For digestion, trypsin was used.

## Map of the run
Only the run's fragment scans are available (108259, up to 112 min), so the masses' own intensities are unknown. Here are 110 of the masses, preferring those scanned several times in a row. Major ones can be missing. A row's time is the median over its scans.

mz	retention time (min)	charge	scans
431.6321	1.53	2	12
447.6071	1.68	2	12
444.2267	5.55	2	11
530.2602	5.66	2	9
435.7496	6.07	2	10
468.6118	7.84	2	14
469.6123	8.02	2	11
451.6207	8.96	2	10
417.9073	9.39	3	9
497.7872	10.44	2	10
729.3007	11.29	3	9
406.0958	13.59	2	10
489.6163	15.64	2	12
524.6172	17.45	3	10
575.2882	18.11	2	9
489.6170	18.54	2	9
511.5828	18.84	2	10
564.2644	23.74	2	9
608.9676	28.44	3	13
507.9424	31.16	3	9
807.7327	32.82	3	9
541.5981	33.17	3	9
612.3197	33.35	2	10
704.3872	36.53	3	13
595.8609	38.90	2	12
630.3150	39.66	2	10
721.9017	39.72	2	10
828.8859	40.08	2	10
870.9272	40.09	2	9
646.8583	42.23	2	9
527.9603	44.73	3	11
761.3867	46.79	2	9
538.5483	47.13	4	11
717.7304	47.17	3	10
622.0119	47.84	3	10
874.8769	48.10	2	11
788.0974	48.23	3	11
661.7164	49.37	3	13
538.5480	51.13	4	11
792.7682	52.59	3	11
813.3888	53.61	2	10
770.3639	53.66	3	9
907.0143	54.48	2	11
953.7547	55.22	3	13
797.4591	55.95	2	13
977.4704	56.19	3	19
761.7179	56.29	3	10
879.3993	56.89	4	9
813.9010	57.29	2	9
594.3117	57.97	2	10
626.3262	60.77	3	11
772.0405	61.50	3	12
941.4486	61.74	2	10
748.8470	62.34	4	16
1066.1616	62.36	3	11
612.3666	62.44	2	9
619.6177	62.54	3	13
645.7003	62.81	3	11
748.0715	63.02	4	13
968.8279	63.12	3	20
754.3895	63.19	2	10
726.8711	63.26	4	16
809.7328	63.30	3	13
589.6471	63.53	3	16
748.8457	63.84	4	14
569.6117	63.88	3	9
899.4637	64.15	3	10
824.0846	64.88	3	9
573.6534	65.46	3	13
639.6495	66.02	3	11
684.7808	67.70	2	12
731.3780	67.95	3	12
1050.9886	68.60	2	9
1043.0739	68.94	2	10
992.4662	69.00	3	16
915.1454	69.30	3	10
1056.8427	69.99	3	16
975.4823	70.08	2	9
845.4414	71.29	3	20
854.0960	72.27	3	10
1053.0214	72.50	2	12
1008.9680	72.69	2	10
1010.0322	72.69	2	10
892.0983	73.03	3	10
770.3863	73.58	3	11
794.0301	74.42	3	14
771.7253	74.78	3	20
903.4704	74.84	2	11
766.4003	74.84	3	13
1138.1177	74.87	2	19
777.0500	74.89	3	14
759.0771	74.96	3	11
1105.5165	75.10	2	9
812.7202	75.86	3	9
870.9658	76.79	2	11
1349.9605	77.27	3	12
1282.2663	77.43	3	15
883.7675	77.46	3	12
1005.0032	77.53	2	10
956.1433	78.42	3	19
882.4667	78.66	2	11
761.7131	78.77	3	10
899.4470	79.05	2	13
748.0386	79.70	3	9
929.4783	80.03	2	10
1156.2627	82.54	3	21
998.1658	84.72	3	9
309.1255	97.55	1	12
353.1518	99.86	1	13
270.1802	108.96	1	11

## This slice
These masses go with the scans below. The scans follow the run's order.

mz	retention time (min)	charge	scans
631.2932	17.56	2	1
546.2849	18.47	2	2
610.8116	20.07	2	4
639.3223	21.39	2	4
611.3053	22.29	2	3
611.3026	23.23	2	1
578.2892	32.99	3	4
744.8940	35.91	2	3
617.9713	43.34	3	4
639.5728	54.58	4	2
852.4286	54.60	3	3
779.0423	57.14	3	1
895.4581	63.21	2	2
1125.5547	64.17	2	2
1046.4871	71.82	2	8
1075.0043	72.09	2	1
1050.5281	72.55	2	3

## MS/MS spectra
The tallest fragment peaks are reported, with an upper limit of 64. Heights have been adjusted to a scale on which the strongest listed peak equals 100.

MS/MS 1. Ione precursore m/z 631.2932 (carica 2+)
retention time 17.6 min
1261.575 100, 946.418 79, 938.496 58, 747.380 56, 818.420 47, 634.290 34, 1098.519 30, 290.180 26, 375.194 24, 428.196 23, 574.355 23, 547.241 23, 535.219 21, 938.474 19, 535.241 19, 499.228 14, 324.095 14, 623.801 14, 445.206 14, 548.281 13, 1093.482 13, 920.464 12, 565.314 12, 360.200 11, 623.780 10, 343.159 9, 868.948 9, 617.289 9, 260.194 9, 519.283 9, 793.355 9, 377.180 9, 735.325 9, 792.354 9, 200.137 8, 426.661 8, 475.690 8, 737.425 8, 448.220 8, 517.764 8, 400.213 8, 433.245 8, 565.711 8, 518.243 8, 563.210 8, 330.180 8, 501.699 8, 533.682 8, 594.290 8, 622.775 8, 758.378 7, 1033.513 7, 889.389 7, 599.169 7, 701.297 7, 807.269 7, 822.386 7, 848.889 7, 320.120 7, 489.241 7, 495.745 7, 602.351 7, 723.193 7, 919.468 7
What it could be:
1) YC(cam)SNYSGAVIK (90%)
Assignments: 260.194 (y2) | 324.095 (b2) | 574.355 (y6) | 622.775 (precursor-NH3++) | 737.425 (y7) | 938.496 (y9) | 1098.519 (y10)

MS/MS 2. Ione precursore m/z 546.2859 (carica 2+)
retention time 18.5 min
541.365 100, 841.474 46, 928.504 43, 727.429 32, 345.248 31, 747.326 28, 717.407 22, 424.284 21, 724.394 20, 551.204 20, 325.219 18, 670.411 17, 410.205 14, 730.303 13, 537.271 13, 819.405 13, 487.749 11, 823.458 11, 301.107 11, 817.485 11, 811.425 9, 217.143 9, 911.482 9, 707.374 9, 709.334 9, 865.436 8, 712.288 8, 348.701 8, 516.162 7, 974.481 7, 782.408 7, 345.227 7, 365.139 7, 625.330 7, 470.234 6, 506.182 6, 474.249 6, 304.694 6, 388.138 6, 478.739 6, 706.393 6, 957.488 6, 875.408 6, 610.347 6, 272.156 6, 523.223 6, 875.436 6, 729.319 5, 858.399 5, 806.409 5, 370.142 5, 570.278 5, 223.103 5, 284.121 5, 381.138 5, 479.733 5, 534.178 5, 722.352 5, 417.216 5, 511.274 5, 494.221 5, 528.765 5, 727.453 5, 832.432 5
What it could be:
1) YSNGEPVKVV (99%)
Assignments: 223.103 (a2) | 284.121 (int GEP) | 325.219 (int PVK) | 345.248 (y3) | 365.139 (b3) | 478.739 (b9-H2O++) | 487.749 (b9++) | 534.178 (b5-NH3) | 537.271 (precursor-H2O++) | 541.365 (y5) | 551.204 (b5) | 670.411 (y6) | 727.429 (y7) | 729.319 (b7-H2O) | 730.303 (b7-NH3) | 747.326 (b7) | 823.458 (y8-H2O) | 841.474 (y8) | 858.399 (b8-NH3) | 875.436 (b8) | 911.482 (y9-NH3) | 928.504 (y9) | 974.481 (b9)

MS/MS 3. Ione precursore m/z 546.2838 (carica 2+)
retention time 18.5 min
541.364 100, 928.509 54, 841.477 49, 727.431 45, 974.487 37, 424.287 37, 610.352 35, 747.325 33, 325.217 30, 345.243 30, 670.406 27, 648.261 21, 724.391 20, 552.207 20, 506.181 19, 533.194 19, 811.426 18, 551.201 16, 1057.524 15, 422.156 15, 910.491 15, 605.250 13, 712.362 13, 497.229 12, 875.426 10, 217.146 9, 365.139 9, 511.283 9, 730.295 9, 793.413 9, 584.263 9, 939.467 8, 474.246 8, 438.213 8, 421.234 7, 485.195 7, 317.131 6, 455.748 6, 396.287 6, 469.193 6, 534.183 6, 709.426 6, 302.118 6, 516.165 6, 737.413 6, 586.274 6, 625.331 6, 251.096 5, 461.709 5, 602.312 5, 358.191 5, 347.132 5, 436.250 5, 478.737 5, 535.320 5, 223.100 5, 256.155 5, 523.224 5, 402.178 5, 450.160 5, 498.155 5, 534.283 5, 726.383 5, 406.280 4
Same precursor as scan 2 and at about the same time. Shared peaks include scan 2's b8, b9, y3, y5, y6, y7, y8 and y9.
What it could be:
1) YSNGEPVKVV (99%)
Assignments: 251.096 (b2) | 345.243 (y3) | 347.132 (b3-H2O) | 365.139 (b3) | 421.234 (y8++) | 422.156 (b4) | 424.287 (int PVKV) | 438.213 (b8++) | 455.748 (y9-H2O++) | 478.737 (b9-H2O++) | 533.194 (b5-H2O) | 534.183 (b5-NH3) | 541.364 (y5) | 551.201 (b5) | 648.261 (b6) | 670.406 (y6) | 709.426 (y7-H2O) | 727.431 (y7) | 730.295 (b7-NH3) | 747.325 (b7) | 841.477 (y8) | 875.426 (b8) | 910.491 (y9-H2O) | 928.509 (y9) | 974.487 (b9)

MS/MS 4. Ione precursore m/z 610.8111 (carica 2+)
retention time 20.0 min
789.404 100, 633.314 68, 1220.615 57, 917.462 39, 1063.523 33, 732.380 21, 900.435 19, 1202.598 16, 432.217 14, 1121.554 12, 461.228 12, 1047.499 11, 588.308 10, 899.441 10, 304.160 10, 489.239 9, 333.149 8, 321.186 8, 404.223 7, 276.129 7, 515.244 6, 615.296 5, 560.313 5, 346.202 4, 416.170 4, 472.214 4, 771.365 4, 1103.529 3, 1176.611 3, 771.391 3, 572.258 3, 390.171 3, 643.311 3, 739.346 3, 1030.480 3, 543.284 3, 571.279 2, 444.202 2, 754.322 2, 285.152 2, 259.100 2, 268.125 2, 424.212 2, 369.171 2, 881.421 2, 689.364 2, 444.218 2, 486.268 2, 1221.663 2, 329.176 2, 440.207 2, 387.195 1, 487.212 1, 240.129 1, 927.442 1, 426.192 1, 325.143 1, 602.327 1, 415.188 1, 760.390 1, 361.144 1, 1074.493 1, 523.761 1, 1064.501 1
What it could be:
1) VGFQGVTADQAK (99%)
Assignments: 276.129 (int FQ) | 285.152 (int QGV) | 304.160 (b3) | 329.176 (y3-NH3) | 346.202 (y3) | 390.171 (int GFQG) | 404.223 (a4) | 415.188 (b4-NH3) | 416.170 (int TADQ) | 432.217 (b4) | 444.202 (y4-NH3) | 461.228 (y4) | 472.214 (b5-NH3) | 489.239 (b5) | 515.244 (y5-NH3) | 523.761 (y10-H2O++) | 560.313 (a6) | 571.279 (b6-NH3) | 588.308 (b6) | 615.296 (y6-H2O) | 633.314 (y6) | 689.364 (b7) | 732.380 (y7) | 760.390 (b8) | 771.391 (y8-H2O) | 789.404 (y8) | 899.441 (y9-H2O) | 900.435 (y9-NH3) | 917.462 (y9) | 1047.499 (y10-NH3) | 1074.493 (b11) | 1103.529 (y11-H2O) | 1121.554 (y11) | 1220.615 (precursor)

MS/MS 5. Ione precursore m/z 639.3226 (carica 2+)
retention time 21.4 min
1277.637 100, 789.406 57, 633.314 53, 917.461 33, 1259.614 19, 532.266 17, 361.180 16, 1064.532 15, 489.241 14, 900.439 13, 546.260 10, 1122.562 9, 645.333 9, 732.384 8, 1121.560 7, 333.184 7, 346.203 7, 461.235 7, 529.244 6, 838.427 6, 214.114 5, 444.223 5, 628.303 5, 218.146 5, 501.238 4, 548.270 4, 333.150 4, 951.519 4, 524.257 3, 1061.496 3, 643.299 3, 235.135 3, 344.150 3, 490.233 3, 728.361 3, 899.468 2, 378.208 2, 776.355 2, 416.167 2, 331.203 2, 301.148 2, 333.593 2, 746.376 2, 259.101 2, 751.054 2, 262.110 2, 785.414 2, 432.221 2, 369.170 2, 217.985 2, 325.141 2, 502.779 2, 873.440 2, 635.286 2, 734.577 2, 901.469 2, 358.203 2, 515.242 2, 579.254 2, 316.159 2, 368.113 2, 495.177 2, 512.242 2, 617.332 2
Against scan 4, the neutral mass is about 57.02 Da heavier. Recurring here: scan 4's y3, y4, y6, y7, y8, y9 and y11. Shifted by that mass: that scan's b3 to 361.180, b4 to 489.241, b5 to 546.260, b6 to 645.333, b7 to 746.376.
What it could be:
1) (cam)-VGFQGVTADQAK (85%)
Assignments: 214.114 (b2) | 218.146 (y2) | 333.184 (a3) | 346.203 (y3) | 361.180 (b3) | 432.221 (int FQGV) | 461.235 (y4) | 489.241 (b4) | 515.242 (y5-NH3) | 524.257 (y10-NH3++) | 529.244 (b5-NH3) | 532.266 (y5) | 546.260 (b5) | 617.332 (a6) | 628.303 (b6-NH3) | 633.314 (y6) | 645.333 (b6) | 728.361 (b7-H2O) | 732.384 (y7) | 746.376 (b7) | 789.406 (y8) | 899.468 (y9-H2O) | 900.439 (y9-NH3) | 917.461 (y9) | 1064.532 (y10) | 1121.560 (y11) | 1122.562 (y11 isotope) | 1277.637 (precursor)

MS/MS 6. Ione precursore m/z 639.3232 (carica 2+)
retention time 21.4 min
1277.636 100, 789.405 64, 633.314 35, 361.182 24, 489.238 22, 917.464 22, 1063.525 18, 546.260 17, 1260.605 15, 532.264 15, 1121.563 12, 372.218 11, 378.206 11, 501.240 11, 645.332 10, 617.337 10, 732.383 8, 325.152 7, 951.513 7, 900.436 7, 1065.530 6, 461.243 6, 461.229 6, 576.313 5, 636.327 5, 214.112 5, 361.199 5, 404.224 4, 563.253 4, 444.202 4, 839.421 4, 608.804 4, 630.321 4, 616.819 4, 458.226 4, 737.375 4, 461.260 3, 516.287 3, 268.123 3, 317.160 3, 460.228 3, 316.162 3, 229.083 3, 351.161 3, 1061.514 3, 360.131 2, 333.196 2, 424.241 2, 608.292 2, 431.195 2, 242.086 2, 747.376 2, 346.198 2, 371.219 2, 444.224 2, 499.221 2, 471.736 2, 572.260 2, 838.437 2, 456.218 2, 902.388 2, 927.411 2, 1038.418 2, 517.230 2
The same precursor as scan 5 and at about the same time. Shared peaks include scan 5's b6, y4, y5, y6, y7, y8, y9 and y11.
What it could be:
1) (cam)-VGFQGVTADQAK (75%)
Assignments: 317.160 (y6++) | 333.196 (a3) | 361.182 (b3) | 444.202 (y4-NH3) | 461.229 (y4) | 461.243 (a4) | 489.238 (b4) | 532.264 (y5) | 546.260 (b5) | 617.337 (a6) | 630.321 (precursor-H2O++) | 633.314 (y6) | 645.332 (b6) | 732.383 (y7) | 789.405 (y8) | 900.436 (y9-NH3) | 917.464 (y9) | 1121.563 (y11) | 1277.636 (precursor)

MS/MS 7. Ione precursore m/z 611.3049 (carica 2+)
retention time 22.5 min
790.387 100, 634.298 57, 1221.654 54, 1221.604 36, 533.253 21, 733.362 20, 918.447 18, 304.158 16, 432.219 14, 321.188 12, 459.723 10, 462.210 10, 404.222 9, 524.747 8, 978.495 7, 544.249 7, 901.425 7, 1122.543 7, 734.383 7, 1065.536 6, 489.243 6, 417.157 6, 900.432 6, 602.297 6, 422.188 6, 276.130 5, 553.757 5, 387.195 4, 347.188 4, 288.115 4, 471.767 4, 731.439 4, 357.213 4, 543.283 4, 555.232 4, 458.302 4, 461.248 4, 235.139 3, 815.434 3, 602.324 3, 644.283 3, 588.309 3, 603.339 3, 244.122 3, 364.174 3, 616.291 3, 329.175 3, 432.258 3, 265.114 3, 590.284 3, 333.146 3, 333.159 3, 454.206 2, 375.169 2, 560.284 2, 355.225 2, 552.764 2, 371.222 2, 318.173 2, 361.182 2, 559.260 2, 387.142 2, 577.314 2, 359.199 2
Relative to scan 4, this peptide measures about 0.99 Da heavier. Shared peaks include that scan's b3, b4, b5 and b6. Moved by the same mass: scan 4's y3 to 347.188, y4 to 462.210, y6 to 634.298, y7 to 733.362, y8 to 790.387.
What it could be:
1) VGFQGVTADQ(deam)AK (98%)
Assignments: 276.130 (int FQ) | 288.115 (int TAD) | 304.158 (b3) | 347.188 (y3) | 417.157 (int TADQ(deam)) | 432.219 (b4) | 459.723 (y9++) | 461.248 (a5) | 462.210 (y4) | 489.243 (b5) | 524.747 (y10-NH3++) | 533.253 (y5) | 552.764 (y11-H2O++) | 588.309 (b6) | 602.297 (precursor-H2O++) | 616.291 (y6-H2O) | 634.298 (y6) | 733.362 (y7) | 790.387 (y8) | 900.432 (y9-H2O) | 901.425 (y9-NH3) | 918.447 (y9) | 1122.543 (y11) | 1221.604 (precursor)

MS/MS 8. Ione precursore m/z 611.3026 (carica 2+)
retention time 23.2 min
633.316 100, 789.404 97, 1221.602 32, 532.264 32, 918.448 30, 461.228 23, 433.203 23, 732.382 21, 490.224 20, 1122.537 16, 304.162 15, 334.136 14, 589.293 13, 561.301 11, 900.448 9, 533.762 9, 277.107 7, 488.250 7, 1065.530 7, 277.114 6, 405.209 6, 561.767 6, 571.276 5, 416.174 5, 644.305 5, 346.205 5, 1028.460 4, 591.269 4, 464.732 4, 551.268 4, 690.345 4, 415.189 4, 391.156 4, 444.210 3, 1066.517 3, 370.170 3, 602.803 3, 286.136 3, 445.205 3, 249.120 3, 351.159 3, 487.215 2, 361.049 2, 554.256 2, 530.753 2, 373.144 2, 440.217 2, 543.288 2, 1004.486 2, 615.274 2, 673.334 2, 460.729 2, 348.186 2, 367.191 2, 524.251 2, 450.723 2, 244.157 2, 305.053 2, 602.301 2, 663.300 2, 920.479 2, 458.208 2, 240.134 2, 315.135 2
The same precursor as scan 7. A modification may sit on another residue here, which would move the fragments between the two sites. Shared peaks include scan 7's b3, y9 and y11.
What it could be:
1) VGFQ(deam)GVTADQAK (99%)
Assignments: 249.120 (int FQ(deam)-CO) | 277.114 (int FQ(deam)) | 286.136 (int Q(deam)GV) | 304.162 (b3) | 334.136 (int GFQ(deam)) | 346.205 (y3) | 391.156 (int GFQ(deam)G) | 405.209 (a4) | 415.189 (b4-H2O) | 416.174 (b4-NH3) | 433.203 (b4) | 444.210 (y4-NH3) | 450.723 (y9-H2O++) | 461.228 (y4) | 490.224 (b5) | 524.251 (y10-H2O++) | 532.264 (y5) | 561.301 (a6) | 561.767 (y11++) | 571.276 (b6-H2O) | 589.293 (b6) | 602.301 (precursor-H2O++) | 602.803 (precursor-NH3++) | 633.316 (y6) | 690.345 (b7) | 732.382 (y7) | 789.404 (y8) | 900.448 (y9-H2O) | 918.448 (y9) | 1065.530 (y10) | 1122.537 (y11) | 1221.602 (precursor)

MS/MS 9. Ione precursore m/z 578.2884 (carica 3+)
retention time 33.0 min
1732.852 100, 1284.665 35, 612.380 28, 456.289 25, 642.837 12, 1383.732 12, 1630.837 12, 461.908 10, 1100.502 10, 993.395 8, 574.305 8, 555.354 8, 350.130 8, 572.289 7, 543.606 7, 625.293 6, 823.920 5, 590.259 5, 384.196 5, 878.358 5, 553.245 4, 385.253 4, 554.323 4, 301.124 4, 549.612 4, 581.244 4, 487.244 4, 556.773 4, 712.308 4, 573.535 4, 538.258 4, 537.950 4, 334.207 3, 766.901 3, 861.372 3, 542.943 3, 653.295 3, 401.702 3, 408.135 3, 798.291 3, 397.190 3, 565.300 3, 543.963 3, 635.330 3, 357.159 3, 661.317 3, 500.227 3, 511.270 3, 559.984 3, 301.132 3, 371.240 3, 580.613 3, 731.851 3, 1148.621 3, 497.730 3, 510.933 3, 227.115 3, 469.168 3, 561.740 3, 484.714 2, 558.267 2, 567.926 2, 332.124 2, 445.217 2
What it could be:
1) SDFVHYEDKGVAIPR (99%)
Assignments: 332.124 (b3-H2O) | 350.130 (b3) | 385.253 (y3) | 408.135 (int YED) | 456.289 (y4) | 510.933 (y13+++) | 511.270 (y13+++ isotope) | 555.354 (y5) | 565.300 (y10-H2O++) | 572.289 (precursor-H2O+++) | 574.305 (y10++) | 581.244 (b10-NH3++) | 612.380 (y6) | 642.837 (y11++) | 878.358 (b7) | 993.395 (b8) | 1284.665 (y11) | 1383.732 (y12) | 1732.852 (precursor)

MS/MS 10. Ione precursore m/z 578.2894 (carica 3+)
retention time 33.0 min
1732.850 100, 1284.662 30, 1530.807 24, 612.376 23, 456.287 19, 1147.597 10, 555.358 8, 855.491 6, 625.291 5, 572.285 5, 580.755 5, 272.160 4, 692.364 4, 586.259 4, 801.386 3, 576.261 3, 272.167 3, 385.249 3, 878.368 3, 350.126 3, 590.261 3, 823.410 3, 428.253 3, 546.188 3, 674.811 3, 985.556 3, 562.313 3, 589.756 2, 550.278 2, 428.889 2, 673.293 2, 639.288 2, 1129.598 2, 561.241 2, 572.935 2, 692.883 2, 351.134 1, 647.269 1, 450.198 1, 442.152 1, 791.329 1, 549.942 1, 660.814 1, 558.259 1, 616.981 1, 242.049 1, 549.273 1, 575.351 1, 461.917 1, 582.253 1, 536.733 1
The same precursor as scan 9 and at about the same time. Recurring here: that scan's b3, b7, y3, y4, y5, y6 and y11.
What it could be:
1) SDFVHYEDKGVAIPR (99%)
Assignments: 272.167 (y2) | 350.126 (b3) | 385.249 (y3) | 428.253 (y8++) | 456.287 (y4) | 549.273 (y14+++) | 555.358 (y5) | 558.259 (a5) | 561.241 (b9++) | 572.285 (precursor-H2O+++) | 580.755 (b10-H2O++) | 586.259 (b5) | 589.756 (b10++) | 590.261 (b10++ isotope) | 612.376 (y6) | 639.288 (b11++) | 674.811 (b12++) | 692.364 (y12++) | 823.410 (y14++) | 855.491 (y8) | 878.368 (b7) | 1129.598 (y10-H2O) | 1147.597 (y10) | 1284.662 (y11) | 1530.807 (y13) | 1732.850 (precursor)

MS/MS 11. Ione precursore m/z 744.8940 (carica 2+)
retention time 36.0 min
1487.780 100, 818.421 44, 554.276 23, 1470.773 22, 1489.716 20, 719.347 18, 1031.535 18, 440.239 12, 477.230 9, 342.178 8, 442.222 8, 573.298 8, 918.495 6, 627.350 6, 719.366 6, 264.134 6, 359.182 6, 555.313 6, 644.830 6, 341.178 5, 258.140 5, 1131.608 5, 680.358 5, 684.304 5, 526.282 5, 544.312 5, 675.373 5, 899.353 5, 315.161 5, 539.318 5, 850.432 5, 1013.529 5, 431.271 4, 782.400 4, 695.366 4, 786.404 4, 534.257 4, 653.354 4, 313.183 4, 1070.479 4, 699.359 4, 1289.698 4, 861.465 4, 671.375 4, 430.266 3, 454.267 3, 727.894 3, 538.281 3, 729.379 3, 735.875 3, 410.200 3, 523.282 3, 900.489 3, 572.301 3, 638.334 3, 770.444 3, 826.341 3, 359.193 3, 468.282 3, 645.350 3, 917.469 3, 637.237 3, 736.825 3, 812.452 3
What it could be:
1) KELSSATTTNINLP (30%)
Assignments: 258.140 (b2) | 359.193 (b7++) | 653.354 (y6-H2O) | 671.375 (y6) | 699.359 (b7-H2O) | 818.421 (b8) | 1013.529 (y10-H2O) | 1031.535 (y10)

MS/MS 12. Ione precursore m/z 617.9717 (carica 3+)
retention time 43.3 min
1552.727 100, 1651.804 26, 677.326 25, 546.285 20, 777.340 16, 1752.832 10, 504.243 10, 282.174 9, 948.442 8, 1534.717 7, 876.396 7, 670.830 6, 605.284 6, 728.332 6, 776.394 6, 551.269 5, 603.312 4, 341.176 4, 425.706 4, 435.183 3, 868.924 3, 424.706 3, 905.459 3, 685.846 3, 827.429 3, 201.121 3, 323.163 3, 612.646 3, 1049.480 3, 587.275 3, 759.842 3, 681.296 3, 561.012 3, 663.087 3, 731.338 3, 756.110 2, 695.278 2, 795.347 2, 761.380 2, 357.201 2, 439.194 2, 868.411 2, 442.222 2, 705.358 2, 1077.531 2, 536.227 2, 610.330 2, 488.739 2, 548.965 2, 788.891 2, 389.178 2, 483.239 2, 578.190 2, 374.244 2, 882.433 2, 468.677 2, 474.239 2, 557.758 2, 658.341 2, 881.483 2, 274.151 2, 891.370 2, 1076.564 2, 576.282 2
What it could be:
1) VTVPDKYTGDVMGDLNK (99%)
Assignments: 201.121 (b2) | 374.244 (y3) | 504.243 (int PDKY) | 546.285 (y5) | 551.269 (y15+++) | 670.830 (y12++) | 677.326 (y6) | 728.332 (y13++) | 731.338 (b14-NH3++) | 776.394 (y7) | 868.411 (y16-NH3++) | 948.442 (y9) | 1049.480 (y10) | 1534.717 (y14-H2O) | 1552.727 (y14) | 1651.804 (y15) | 1752.832 (y16)

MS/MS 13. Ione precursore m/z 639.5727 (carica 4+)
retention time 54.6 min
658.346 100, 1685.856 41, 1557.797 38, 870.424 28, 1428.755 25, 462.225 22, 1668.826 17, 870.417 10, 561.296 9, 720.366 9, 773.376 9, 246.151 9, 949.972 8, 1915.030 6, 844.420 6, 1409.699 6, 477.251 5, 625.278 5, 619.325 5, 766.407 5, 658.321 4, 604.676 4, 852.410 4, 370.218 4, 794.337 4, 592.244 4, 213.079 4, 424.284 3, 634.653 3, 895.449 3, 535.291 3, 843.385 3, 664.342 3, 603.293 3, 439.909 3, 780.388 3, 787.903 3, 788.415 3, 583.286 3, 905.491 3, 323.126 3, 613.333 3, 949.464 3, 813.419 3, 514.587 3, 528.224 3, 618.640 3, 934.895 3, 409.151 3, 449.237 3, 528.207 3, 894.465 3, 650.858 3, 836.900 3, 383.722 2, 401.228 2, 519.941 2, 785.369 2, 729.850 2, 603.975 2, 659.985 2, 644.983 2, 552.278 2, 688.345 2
What it could be:
1) FKFETLQLHVGQEQPDPVTDAR (99%)
Assignments: 246.151 (y2) | 462.225 (y4) | 519.941 (b13+++) | 552.278 (b4) | 561.296 (y5) | 613.333 (b10-H2O++) | 625.278 (int PDPVTD) | 650.858 (b11++) | 658.346 (y6) | 766.407 (b6) | 773.376 (y7) | 852.410 (y8-H2O) | 870.424 (y8) | 894.465 (b7) | 895.449 (y16++) | 949.464 (b16++) | 1428.755 (b12) | 1557.797 (b13) | 1668.826 (b14-NH3) | 1685.856 (b14)

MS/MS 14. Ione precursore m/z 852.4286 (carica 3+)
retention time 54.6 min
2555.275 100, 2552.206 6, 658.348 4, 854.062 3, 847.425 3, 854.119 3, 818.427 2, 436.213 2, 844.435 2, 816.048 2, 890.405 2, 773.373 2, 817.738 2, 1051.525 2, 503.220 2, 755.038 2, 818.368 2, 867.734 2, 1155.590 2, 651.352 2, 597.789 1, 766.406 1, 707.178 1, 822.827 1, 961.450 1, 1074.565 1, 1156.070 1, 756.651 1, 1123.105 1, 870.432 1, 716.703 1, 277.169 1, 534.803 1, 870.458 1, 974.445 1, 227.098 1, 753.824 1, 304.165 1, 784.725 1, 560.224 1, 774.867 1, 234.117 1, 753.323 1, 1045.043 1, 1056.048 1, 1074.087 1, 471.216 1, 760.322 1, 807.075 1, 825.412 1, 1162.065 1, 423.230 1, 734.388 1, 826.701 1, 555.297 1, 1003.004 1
The same neutral mass as scan 13, at another charge and at about the same time. Recurring here: that scan's b6, y6, y7 and y8.
What it could be:
1) FKFETLQLHVGQEQPDPVTDAR (90%)
Assignments: 423.230 (b3) | 658.348 (y6) | 766.406 (b6) | 773.373 (y7) | 774.867 (y14++) | 870.432 (y8) | 2555.275 (precursor)

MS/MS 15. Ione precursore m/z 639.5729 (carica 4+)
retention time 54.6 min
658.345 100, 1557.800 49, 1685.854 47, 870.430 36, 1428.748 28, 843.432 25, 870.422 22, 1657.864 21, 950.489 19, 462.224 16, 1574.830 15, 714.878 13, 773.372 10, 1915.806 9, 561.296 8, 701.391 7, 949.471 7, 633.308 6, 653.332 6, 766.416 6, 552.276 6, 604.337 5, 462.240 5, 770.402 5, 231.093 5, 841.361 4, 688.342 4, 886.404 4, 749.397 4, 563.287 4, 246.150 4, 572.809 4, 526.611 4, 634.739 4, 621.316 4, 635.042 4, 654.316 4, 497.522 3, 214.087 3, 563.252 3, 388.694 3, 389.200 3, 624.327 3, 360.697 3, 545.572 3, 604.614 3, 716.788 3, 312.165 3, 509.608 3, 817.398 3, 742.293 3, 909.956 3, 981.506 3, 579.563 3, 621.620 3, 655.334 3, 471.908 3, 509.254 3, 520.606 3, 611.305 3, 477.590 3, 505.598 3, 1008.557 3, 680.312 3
The same precursor as scan 13 and at about the same time. Recurring here: that scan's b14, b16++, y2, y4, y5, y6, y7 and y8.
What it could be:
1) FKFETLQLHVGQEQPDPVTDAR (99%)
Assignments: 246.150 (y2) | 462.224 (y4) | 552.276 (b4) | 561.296 (y5) | 572.809 (b9++) | 633.308 (b16+++) | 653.332 (b5) | 658.345 (y6) | 714.878 (b12++) | 749.397 (b6-NH3) | 766.416 (b6) | 770.402 (b13-H2O++) | 773.372 (y7) | 843.432 (b14++) | 870.430 (y8) | 949.471 (b16++) | 1428.748 (b12) | 1557.800 (b13) | 1657.864 (a14) | 1685.854 (b14)

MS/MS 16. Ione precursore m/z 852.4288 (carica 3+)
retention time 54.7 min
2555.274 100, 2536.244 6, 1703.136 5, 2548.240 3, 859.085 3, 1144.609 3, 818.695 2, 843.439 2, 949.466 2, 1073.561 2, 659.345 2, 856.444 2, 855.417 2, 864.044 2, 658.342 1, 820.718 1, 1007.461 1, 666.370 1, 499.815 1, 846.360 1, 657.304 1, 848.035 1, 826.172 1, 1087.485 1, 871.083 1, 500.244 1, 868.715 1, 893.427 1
Same neutral mass as scan 15, at another charge and at about the same time. Shared peaks include scan 15's b14++, b16++ and y6.
What it could be:
1) FKFETLQLHVGQEQPDPVTDAR (60%)
Assignments: 658.342 (y6) | 843.439 (b14++) | 949.466 (b16++) | 1144.609 (b9) | 2555.274 (precursor)

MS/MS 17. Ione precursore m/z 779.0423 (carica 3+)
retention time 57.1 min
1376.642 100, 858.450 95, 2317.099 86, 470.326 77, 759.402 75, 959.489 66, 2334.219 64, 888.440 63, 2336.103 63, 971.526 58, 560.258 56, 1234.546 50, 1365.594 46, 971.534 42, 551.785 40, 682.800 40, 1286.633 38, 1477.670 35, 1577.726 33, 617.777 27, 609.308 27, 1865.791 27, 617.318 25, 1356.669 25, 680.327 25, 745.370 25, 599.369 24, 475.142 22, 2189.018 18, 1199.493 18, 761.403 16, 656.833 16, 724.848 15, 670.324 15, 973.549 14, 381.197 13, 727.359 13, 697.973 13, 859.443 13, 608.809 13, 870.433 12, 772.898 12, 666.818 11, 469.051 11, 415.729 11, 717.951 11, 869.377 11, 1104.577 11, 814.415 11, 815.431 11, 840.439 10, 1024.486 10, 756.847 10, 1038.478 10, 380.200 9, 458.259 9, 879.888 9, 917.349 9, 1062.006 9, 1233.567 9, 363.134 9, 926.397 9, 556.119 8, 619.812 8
What it could be:
1) LTDKADTILMNC(cam)AEC(cam)EPLLK (99%)
Assignments: 380.200 (y6++) | 458.259 (b4) | 470.326 (y4) | 551.785 (b10++) | 560.258 (y9++) | 599.369 (y5) | 608.809 (b11++) | 682.800 (y11++) | 727.359 (b7-H2O) | 745.370 (b7) | 759.402 (y6) | 840.439 (b8-H2O) | 858.450 (b8) | 870.433 (y7-H2O) | 888.440 (y7) | 959.489 (y8) | 971.534 (b9) | 1038.478 (b18++) | 1233.567 (y10) | 1376.642 (b12) | 1477.670 (y12) | 1865.791 (b16) | 2189.018 (b19)

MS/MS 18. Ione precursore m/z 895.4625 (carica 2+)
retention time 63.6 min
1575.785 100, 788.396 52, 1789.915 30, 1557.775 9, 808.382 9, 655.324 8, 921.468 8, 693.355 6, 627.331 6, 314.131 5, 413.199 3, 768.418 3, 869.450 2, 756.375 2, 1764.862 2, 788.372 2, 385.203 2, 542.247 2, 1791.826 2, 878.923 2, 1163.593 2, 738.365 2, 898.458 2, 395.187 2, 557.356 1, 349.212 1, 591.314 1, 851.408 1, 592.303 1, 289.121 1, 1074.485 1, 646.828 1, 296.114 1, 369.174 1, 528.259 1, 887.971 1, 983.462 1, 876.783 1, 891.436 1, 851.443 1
What it could be:
1) TIPDTVEIIDGGMVTTK (50%)
2) TLPDTVEIIDGGMVTTK (50%)
Mass alone cannot separate the I and L versions.
Assignments (first sequence): 314.131 (int PDT) | 349.212 (y3) | 413.199 (int PDTV) | 528.259 (b5) | 542.247 (int PDTVE) | 627.331 (b6) | 655.324 (int PDTVEI) | 693.355 (y7) | 738.365 (b7-H2O) | 756.375 (b7) | 788.396 (y15++) | 808.382 (y8) | 851.443 (b8-H2O) | 869.450 (b8) | 921.468 (y9) | 1163.593 (y11) | 1557.775 (y15-H2O) | 1575.785 (y15) | 1789.915 (precursor)

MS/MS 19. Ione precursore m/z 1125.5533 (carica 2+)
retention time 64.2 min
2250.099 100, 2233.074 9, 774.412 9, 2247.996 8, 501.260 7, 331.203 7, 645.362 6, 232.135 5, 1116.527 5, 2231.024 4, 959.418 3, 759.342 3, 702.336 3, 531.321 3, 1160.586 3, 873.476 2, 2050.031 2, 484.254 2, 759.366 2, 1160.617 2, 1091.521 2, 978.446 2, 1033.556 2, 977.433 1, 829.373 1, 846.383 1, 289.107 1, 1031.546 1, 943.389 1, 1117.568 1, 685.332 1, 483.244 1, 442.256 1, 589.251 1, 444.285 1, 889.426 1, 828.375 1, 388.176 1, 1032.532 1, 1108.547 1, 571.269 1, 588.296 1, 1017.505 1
What it could be:
1) SNSVISNGSMIEGTVENSIVGR (99%)
Assignments: 232.135 (y2) | 289.107 (b3) | 331.203 (y3) | 388.176 (b4) | 444.285 (y4) | 483.244 (b5-H2O) | 501.260 (b5) | 531.321 (y5) | 571.269 (b6-NH3) | 588.296 (b6) | 645.362 (y6) | 702.336 (b7) | 759.366 (b8) | 774.412 (y7) | 828.375 (b9-H2O) | 829.373 (b9-NH3) | 846.383 (b9) | 873.476 (y8) | 959.418 (b10-H2O) | 977.433 (b10) | 1031.546 (y10) | 1116.527 (precursor-H2O++) | 1160.586 (y11) | 2250.099 (precursor)

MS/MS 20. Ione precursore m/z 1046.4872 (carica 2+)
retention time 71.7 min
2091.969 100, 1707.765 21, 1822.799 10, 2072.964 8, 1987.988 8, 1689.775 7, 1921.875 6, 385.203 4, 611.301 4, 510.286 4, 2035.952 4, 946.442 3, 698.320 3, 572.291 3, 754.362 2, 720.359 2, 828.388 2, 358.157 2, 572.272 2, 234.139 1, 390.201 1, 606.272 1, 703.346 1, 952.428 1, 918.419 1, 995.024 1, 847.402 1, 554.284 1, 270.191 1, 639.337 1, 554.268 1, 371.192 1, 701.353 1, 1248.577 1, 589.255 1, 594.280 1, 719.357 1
What it could be:
1) GIVDPESFTQTYDEYISK (90%)
Assignments: 385.203 (b4) | 510.286 (y4) | 611.301 (b6) | 639.337 (y5) | 754.362 (y6) | 946.442 (b9) | 952.428 (y16-H2O++) | 1689.775 (y14-H2O) | 1707.765 (y14) | 1822.799 (y15) | 1921.875 (y16) | 2091.969 (precursor)

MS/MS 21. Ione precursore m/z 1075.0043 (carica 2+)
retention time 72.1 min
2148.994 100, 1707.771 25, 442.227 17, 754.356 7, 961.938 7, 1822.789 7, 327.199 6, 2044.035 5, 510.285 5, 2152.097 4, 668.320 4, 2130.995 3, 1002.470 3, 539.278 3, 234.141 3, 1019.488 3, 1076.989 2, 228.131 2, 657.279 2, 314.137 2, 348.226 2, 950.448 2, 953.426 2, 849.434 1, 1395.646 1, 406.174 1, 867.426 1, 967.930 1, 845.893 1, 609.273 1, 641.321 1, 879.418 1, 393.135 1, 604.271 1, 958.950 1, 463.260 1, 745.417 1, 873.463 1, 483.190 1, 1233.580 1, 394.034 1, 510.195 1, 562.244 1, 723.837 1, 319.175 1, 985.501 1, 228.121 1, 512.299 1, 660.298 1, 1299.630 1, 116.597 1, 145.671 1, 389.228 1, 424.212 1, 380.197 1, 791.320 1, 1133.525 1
What it could be:
1) (cam)-GIVDPESFTQTYDEYISK (40%)
Assignments: 228.131 (b2) | 234.141 (y2) | 327.199 (b3) | 424.212 (b4-H2O) | 442.227 (b4) | 510.285 (y4) | 539.278 (b5) | 562.244 (int PESFT) | 668.320 (b6) | 754.356 (y6) | 845.893 (y14-NH3++) | 1395.646 (b12) | 1707.771 (y14) | 1822.789 (y15) | 2148.994 (precursor)

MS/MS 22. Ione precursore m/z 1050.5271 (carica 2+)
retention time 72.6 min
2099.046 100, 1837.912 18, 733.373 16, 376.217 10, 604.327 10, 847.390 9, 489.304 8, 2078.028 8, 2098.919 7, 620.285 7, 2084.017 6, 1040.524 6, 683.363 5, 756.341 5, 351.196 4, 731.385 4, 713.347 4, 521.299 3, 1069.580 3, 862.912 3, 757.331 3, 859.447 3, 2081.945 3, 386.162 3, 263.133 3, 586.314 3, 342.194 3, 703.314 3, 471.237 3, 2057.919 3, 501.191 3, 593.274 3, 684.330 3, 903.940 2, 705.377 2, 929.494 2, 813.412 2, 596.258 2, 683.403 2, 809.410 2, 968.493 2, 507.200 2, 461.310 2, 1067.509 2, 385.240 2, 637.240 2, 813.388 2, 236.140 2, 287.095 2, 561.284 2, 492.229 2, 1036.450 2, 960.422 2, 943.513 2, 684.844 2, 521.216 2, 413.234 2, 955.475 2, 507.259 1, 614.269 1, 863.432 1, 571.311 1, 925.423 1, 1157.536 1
What it could be:
1) YVILDEPIQSEEYGIGFK (99%)
Assignments: 263.133 (b2) | 351.196 (y3) | 376.217 (b3) | 461.310 (a4) | 471.237 (int ILDE) | 489.304 (b4) | 521.299 (y5) | 586.314 (b5-H2O) | 604.327 (b5) | 684.330 (y12++) | 705.377 (a6) | 733.373 (b6) | 813.412 (y7) | 862.912 (y15++) | 925.423 (y8-NH3) | 943.513 (b8) | 1157.536 (y10) | 1837.912 (y16)

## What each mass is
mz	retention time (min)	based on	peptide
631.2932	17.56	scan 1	YC(cam)SNYSGAVIK
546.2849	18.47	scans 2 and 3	YSNGEPVKVV
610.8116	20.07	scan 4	VGFQGVTADQAK
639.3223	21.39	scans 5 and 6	(cam)-VGFQGVTADQAK
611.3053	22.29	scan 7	VGFQGVTADQ(deam)AK
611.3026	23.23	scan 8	VGFQ(deam)GVTADQAK
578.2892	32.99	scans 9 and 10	SDFVHYEDKGVAIPR
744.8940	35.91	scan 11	KELSSATTTNINLP (only a guess)
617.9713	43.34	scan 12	VTVPDKYTGDVMGDLNK
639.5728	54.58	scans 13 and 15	FKFETLQLHVGQEQPDPVTDAR
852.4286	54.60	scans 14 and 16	FKFETLQLHVGQEQPDPVTDAR
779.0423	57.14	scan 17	LTDKADTILMNC(cam)AEC(cam)EPLLK
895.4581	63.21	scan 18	TIPDTVEIIDGGMVTTK (I or L uncertain)
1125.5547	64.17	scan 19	SNSVISNGSMIEGTVENSIVGR
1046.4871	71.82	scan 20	GIVDPESFTQTYDEYISK
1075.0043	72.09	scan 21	(cam)-GIVDPESFTQTYDEYISK (only a guess)
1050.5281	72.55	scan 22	YVILDEPIQSEEYGIGFK